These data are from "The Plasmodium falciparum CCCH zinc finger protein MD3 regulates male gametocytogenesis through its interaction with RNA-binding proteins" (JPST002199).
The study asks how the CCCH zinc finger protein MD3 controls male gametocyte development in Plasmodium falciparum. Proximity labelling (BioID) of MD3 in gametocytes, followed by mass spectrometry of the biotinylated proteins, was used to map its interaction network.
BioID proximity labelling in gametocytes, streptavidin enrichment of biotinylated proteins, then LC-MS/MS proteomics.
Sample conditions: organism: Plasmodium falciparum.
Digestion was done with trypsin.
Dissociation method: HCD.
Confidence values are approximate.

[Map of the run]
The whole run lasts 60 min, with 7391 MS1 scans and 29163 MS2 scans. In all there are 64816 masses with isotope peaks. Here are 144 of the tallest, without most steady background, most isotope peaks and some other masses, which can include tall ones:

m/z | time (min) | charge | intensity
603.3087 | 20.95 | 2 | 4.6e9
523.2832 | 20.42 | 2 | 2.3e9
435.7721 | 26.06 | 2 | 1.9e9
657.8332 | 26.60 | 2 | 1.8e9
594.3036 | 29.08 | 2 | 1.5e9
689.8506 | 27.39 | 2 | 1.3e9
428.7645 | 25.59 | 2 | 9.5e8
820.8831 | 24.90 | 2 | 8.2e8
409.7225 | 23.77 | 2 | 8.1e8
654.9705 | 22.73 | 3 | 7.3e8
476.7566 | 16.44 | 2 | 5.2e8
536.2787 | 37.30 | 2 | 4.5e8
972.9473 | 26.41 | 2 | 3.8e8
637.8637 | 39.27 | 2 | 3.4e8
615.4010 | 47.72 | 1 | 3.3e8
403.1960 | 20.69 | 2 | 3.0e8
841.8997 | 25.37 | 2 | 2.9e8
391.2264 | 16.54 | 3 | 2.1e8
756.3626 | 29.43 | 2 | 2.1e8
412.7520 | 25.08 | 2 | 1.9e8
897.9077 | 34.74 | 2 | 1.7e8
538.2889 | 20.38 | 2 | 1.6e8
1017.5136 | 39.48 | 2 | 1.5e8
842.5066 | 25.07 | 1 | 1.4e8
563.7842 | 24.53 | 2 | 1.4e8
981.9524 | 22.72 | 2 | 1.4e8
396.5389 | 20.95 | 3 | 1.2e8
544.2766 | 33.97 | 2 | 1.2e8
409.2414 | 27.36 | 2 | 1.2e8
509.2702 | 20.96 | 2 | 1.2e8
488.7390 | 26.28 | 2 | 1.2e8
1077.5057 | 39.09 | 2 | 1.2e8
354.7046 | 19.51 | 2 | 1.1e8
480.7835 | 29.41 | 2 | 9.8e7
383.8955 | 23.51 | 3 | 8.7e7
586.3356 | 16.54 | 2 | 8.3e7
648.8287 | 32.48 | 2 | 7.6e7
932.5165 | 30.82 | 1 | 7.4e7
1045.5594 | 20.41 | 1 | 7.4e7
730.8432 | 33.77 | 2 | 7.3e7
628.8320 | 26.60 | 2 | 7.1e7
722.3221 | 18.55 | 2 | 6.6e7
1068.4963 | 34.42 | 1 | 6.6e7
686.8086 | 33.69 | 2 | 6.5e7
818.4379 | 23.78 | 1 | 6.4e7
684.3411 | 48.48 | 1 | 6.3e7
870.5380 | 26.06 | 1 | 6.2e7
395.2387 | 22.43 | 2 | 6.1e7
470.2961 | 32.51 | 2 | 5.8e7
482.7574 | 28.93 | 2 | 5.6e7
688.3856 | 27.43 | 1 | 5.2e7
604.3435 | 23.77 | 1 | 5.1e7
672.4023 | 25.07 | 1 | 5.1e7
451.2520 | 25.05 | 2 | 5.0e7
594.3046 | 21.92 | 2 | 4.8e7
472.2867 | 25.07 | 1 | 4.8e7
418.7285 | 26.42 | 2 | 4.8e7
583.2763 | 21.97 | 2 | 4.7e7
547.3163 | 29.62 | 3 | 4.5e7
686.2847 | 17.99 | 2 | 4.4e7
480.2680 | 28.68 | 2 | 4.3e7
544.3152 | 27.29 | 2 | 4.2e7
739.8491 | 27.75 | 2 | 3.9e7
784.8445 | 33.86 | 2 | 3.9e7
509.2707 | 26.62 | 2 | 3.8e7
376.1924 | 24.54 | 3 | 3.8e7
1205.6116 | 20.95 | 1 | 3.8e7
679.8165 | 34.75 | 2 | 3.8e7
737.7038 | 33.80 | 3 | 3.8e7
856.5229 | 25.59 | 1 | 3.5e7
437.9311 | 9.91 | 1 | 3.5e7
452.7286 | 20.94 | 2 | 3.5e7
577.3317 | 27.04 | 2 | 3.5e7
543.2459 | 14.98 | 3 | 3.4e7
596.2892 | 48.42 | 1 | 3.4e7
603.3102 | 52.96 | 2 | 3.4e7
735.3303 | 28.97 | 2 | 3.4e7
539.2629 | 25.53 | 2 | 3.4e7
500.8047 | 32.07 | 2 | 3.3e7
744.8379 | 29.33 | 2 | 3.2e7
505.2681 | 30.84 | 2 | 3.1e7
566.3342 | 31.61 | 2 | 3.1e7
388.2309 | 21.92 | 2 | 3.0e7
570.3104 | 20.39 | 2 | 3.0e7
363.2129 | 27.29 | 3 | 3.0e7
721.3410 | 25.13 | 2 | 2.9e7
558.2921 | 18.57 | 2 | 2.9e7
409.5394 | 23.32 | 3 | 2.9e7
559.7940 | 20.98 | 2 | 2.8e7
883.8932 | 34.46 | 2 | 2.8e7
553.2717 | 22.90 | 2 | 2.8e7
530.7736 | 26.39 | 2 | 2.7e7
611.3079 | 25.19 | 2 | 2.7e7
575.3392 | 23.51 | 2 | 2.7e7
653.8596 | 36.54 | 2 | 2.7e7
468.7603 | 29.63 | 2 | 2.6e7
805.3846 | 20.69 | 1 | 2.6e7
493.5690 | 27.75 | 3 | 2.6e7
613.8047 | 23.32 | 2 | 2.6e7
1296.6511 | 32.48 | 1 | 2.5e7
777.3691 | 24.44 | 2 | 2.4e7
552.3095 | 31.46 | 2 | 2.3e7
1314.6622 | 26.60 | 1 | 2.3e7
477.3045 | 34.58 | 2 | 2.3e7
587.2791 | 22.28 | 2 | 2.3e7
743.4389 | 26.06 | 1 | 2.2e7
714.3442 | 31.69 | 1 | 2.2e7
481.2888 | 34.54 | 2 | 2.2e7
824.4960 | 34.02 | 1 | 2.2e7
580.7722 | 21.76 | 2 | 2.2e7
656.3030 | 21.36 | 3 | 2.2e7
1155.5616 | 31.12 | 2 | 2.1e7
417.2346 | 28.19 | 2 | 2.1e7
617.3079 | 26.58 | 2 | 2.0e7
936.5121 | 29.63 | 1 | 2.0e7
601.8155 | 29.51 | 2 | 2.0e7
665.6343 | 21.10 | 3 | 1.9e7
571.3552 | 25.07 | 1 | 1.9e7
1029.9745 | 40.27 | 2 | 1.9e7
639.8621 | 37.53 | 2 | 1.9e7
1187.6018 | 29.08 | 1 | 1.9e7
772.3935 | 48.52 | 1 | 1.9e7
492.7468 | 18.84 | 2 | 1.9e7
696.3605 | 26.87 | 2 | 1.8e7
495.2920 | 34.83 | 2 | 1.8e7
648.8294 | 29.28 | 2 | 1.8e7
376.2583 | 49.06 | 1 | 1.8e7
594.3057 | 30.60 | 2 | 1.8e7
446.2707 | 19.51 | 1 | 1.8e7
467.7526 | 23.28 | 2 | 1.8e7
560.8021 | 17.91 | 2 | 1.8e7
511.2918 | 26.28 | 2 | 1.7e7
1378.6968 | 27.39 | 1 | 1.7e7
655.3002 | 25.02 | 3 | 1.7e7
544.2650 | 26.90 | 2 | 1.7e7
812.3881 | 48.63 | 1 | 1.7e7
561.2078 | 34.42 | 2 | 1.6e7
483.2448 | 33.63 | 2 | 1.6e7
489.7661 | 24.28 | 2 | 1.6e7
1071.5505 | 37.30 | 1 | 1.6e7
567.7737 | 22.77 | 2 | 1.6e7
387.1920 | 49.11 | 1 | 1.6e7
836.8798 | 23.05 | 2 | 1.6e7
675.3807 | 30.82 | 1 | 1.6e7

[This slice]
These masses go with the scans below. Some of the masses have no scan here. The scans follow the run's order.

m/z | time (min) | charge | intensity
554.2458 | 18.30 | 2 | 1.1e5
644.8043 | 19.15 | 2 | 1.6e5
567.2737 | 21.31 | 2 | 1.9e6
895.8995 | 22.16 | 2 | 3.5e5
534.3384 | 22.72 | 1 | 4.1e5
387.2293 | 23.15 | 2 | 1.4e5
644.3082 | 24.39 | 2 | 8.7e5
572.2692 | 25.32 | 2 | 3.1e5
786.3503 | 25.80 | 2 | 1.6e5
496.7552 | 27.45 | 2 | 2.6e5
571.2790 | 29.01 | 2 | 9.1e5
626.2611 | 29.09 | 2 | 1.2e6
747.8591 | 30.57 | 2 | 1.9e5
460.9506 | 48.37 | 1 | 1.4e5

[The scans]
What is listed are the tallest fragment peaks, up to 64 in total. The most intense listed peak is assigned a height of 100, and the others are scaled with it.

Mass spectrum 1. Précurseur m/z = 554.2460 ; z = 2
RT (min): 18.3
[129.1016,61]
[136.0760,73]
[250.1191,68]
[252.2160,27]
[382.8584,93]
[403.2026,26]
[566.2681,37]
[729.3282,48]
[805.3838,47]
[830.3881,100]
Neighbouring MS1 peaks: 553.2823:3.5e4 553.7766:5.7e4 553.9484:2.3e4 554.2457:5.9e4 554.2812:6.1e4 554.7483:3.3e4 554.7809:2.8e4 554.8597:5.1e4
Suggested sequence: NYTYNNYR (confidence 0.90)
Fragment assignments: {"566.2681": "y4", "729.3282": "y5", "830.3881": "y6", "250.1191": "a2", "136.0760": "immonium Y"}

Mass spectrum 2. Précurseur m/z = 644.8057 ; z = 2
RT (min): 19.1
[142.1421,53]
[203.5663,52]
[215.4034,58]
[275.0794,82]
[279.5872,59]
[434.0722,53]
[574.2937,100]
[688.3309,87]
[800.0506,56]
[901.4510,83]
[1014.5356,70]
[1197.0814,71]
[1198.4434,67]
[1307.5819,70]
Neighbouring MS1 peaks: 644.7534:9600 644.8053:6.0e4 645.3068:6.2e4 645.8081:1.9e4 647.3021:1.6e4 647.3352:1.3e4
Suggested sequence: C(+57.02)NINVNPSNTR (confidence 0.90)
Fragment assignments: {"574.2937": "y5", "688.3309": "y6", "901.4510": "y8", "1014.5356": "y9", "275.0794": "b2"}

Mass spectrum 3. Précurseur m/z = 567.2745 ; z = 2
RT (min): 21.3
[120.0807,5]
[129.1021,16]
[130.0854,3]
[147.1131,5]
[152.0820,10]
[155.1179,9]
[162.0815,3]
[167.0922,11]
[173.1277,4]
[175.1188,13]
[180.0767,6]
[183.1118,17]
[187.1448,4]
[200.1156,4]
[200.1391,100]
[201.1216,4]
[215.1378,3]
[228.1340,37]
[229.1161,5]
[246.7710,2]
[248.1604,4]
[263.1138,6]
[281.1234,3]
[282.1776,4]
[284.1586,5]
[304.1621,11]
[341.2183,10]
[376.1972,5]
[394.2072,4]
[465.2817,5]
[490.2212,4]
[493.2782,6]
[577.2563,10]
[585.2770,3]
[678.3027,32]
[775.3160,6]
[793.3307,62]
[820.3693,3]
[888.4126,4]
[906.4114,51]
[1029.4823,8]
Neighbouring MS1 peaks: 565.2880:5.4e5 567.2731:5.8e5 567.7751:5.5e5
Suggested sequence: NLIDTSGEER (confidence 0.99)
Fragment assignments: {"175.1188": "y1", "304.1621": "y2", "490.2212": "y4", "577.2563": "y5", "678.3027": "y6", "793.3307": "y7", "906.4114": "y8", "228.1340": "b2", "341.2183": "b3", "775.3160": "y7-H2O", "888.4126": "y8-H2O", "200.1391": "a2", "201.1216": "int ID-CO", "229.1161": "int ID"}

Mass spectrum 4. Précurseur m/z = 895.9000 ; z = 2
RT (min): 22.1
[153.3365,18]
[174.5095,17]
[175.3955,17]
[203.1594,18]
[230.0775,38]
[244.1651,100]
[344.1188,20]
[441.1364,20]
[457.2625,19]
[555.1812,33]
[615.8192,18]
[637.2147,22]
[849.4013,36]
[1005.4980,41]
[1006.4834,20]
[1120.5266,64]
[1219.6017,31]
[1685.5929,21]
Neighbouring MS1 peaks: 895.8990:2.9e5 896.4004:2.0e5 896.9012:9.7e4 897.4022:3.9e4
Suggested sequence: NDNNNVDGVYNDNVPK (confidence 0.90)
Fragment assignments: {"244.1651": "y2", "849.4013": "y7", "1005.4980": "y9", "1120.5266": "y10", "1219.6017": "y11", "230.0775": "b2", "344.1188": "b3", "441.1364": "b4-NH3", "555.1812": "b5-NH3"}

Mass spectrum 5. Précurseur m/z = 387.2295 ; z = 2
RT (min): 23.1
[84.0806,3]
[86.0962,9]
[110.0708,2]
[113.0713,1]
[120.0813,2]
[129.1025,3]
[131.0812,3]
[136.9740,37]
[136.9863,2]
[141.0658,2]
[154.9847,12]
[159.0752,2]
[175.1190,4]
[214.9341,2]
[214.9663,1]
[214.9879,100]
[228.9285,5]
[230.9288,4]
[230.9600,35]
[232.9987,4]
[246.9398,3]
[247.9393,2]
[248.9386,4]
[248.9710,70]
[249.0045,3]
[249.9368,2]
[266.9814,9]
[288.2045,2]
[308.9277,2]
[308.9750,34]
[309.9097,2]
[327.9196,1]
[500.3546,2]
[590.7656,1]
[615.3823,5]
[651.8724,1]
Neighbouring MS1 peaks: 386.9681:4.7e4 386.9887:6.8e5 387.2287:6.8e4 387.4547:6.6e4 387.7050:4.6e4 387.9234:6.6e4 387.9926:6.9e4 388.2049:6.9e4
Suggested sequence: GTDIVIR (confidence 0.65)
Fragment assignments: {"175.1190": "y1", "288.2045": "y2", "500.3546": "y4", "615.3823": "y5", "159.0752": "b2", "141.0658": "b2-H2O", "131.0812": "a2", "86.0962": "immonium L/I"}

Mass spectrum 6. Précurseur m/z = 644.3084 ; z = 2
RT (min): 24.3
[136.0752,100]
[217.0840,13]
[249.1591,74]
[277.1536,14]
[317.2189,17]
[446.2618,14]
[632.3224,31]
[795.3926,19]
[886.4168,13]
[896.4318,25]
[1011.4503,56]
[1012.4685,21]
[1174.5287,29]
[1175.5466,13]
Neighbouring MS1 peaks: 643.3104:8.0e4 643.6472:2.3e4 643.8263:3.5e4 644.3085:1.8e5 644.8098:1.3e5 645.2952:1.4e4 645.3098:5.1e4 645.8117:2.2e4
Suggested sequence: IYDTYGEEGLK (confidence 0.99)
Fragment assignments: {"317.2189": "y3", "446.2618": "y4", "632.3224": "y6", "795.3926": "y7", "896.4318": "y8", "1011.4503": "y9", "1174.5287": "y10", "277.1536": "b2", "249.1591": "a2", "136.0752": "immonium Y"}

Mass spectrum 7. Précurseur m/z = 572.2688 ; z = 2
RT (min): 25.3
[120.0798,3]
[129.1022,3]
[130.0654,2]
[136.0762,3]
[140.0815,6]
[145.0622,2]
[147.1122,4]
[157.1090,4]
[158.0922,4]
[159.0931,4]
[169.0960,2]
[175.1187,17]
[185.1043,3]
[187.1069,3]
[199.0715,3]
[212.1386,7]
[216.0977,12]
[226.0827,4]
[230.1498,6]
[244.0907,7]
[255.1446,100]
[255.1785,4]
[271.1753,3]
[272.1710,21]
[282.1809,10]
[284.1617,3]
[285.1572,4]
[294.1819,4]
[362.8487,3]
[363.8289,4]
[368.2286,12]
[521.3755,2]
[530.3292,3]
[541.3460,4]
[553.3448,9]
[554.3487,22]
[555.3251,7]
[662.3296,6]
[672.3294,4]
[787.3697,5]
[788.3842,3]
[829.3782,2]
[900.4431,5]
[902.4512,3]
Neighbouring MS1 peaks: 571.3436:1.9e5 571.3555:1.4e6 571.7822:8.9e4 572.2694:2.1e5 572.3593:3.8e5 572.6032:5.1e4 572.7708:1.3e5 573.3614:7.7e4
Suggested sequence: NEIDTYNFK (confidence 0.85)
Fragment assignments: {"147.1122": "y1", "294.1819": "y2", "672.3294": "y5", "787.3697": "y6", "900.4431": "y7", "244.0907": "b2", "129.1022": "y1-H2O", "226.0827": "b2-H2O", "216.0977": "a2", "120.0798": "immonium F", "136.0762": "immonium Y"}

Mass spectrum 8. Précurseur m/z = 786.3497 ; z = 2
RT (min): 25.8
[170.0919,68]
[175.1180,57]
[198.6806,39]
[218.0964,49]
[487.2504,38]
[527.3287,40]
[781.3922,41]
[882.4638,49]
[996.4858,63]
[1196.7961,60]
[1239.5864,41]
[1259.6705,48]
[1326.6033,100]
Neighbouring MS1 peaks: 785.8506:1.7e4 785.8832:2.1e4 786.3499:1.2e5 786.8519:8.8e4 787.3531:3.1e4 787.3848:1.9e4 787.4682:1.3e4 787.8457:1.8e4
Suggested sequence: NMSNENTVNYMVR (confidence 0.99)
Fragment assignments: {"175.1180": "y1", "781.3922": "y6", "882.4638": "y7", "996.4858": "y8", "1239.5864": "y10", "1326.6033": "y11", "218.0964": "a2"}

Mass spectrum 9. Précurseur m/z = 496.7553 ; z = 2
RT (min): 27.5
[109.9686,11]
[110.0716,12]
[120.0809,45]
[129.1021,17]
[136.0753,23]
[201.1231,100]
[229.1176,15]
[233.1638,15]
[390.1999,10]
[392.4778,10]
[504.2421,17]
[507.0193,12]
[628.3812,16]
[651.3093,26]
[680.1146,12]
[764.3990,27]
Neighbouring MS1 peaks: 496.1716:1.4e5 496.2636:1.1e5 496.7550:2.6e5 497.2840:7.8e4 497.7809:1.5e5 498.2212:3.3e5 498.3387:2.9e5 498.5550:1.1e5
Suggested sequence: DILFNNEK (confidence 0.99)
Fragment assignments: {"390.1999": "y3", "504.2421": "y4", "651.3093": "y5", "764.3990": "y6", "229.1176": "b2", "129.1021": "y1-H2O", "201.1231": "a2", "120.0809": "immonium F"}

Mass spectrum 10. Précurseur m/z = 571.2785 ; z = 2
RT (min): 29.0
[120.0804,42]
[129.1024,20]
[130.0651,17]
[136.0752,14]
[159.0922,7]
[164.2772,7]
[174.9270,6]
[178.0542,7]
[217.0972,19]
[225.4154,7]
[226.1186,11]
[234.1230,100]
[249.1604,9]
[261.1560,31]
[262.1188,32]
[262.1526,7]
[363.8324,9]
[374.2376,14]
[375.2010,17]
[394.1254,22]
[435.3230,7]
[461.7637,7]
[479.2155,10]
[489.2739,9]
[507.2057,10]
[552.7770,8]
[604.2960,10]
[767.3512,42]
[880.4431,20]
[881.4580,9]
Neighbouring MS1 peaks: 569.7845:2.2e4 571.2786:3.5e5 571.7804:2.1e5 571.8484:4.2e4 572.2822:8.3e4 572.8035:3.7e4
Suggested sequence: NFIYDDINK (confidence 0.99)
Fragment assignments: {"261.1560": "y2", "374.2376": "y3", "489.2739": "y4", "604.2960": "y5", "767.3512": "y6", "880.4431": "y7", "262.1188": "b2", "375.2010": "b3", "129.1024": "y1-H2O", "234.1230": "a2", "394.1254": "int YDD", "507.2057": "int IYDD", "120.0804": "immonium F", "136.0752": "immonium Y"}

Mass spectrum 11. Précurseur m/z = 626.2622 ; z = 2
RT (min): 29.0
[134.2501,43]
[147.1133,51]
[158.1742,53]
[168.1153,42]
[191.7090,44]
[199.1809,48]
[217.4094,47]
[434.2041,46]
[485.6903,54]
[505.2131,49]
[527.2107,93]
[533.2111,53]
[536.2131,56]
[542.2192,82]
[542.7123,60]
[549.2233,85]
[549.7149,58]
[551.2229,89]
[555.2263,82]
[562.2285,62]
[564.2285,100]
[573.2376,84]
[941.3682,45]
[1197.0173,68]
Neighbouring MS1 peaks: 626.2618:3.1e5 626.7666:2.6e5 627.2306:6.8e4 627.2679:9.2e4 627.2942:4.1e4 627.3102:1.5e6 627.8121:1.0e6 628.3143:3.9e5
Suggested sequence: unassigned

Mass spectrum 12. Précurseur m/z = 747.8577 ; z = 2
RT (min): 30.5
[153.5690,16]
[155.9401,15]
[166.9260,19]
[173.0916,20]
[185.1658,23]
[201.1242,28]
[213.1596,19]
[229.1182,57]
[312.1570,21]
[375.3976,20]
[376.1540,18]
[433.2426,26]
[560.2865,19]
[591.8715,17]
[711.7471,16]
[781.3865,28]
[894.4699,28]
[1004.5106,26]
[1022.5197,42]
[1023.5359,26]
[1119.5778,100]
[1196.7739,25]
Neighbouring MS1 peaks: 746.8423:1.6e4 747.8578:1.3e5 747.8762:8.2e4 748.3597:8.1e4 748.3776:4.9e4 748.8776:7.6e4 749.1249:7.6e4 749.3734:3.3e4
Suggested sequence: VEM(+15.99)PQLDQYLDK (confidence 0.90)
Fragment assignments: {"781.3865": "y6", "894.4699": "y7", "1022.5197": "y8", "1119.5778": "y9", "560.2865": "y9^2", "229.1182": "b2", "376.1540": "b3", "1004.5106": "y8-H2O", "312.1570": "b3-CH4SO", "201.1242": "a2"}

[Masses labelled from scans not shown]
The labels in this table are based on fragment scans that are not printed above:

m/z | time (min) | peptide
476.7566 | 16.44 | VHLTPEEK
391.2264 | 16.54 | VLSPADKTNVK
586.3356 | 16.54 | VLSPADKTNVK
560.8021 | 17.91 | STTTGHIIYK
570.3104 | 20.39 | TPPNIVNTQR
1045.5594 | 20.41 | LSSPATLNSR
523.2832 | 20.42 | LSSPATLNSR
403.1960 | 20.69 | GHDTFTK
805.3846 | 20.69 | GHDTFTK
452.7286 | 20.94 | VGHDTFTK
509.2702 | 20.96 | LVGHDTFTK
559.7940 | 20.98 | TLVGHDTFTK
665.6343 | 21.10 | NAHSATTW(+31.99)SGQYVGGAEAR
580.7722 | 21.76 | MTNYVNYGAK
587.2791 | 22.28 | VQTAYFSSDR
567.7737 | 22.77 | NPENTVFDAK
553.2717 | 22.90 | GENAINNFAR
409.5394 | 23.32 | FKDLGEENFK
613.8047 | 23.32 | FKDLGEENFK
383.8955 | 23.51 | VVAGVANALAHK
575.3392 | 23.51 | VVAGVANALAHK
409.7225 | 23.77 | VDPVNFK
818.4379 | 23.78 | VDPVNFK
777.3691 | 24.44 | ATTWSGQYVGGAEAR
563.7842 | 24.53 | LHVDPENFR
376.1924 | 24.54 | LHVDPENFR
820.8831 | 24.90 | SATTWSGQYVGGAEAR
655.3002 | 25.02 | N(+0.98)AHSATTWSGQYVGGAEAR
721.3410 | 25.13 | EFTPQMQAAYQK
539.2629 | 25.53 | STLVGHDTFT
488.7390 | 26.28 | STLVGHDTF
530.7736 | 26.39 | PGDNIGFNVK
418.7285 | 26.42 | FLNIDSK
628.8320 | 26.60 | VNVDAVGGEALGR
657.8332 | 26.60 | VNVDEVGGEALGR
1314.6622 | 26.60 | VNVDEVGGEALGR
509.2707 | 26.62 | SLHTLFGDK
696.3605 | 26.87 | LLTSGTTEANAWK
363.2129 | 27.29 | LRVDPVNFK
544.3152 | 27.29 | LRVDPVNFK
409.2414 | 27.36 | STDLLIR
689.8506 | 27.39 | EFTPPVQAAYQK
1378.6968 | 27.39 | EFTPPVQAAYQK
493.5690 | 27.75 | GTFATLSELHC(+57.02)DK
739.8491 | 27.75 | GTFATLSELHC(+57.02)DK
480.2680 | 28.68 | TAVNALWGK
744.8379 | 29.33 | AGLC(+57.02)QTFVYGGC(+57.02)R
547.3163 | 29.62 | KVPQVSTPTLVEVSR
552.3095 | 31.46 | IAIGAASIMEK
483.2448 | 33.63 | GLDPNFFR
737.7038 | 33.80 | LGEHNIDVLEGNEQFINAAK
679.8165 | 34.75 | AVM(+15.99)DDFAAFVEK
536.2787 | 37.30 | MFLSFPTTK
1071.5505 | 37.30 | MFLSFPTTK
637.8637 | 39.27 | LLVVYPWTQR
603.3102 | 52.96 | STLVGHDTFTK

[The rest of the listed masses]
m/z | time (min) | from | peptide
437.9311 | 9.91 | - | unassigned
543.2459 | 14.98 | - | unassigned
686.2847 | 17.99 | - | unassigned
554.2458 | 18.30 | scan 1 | NYTYNNYR
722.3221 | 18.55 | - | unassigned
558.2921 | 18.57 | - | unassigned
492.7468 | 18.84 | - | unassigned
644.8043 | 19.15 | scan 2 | C(+57.02)NINVNPSNTR
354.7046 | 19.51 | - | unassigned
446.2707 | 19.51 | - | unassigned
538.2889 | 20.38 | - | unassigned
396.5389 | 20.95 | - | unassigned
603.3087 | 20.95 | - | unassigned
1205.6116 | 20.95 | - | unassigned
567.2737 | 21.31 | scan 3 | NLIDTSGEER
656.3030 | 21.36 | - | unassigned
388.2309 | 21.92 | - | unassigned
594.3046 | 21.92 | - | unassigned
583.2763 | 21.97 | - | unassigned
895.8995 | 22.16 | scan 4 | NDNNNVDGVYNDNVPK
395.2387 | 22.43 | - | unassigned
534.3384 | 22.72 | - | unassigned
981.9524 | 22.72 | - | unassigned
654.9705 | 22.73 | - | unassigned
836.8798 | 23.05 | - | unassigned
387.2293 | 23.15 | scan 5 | GTDIVIR (uncertain)
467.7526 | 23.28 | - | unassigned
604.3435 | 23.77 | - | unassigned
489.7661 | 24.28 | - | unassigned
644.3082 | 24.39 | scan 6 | IYDTYGEEGLK
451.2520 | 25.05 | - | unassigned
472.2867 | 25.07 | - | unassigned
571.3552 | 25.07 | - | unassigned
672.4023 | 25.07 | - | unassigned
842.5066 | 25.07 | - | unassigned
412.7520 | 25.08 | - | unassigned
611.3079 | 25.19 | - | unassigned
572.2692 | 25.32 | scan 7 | NEIDTYNFK
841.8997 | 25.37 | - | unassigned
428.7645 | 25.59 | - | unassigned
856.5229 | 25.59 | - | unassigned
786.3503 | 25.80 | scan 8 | NMSNENTVNYMVR
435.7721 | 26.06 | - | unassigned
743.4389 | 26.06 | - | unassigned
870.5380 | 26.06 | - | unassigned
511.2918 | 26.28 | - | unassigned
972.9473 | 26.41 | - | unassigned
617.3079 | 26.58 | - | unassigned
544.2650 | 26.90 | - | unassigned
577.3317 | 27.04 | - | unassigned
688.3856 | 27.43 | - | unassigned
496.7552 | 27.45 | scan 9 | DILFNNEK
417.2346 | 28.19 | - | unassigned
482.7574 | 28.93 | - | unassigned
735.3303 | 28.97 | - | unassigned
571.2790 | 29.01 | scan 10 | NFIYDDINK
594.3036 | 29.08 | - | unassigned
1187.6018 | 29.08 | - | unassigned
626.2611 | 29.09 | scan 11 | unassigned
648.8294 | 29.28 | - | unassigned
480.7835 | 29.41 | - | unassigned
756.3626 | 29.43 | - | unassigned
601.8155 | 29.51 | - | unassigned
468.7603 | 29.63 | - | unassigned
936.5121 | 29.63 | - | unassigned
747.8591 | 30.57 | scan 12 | VEM(+15.99)PQLDQYLDK
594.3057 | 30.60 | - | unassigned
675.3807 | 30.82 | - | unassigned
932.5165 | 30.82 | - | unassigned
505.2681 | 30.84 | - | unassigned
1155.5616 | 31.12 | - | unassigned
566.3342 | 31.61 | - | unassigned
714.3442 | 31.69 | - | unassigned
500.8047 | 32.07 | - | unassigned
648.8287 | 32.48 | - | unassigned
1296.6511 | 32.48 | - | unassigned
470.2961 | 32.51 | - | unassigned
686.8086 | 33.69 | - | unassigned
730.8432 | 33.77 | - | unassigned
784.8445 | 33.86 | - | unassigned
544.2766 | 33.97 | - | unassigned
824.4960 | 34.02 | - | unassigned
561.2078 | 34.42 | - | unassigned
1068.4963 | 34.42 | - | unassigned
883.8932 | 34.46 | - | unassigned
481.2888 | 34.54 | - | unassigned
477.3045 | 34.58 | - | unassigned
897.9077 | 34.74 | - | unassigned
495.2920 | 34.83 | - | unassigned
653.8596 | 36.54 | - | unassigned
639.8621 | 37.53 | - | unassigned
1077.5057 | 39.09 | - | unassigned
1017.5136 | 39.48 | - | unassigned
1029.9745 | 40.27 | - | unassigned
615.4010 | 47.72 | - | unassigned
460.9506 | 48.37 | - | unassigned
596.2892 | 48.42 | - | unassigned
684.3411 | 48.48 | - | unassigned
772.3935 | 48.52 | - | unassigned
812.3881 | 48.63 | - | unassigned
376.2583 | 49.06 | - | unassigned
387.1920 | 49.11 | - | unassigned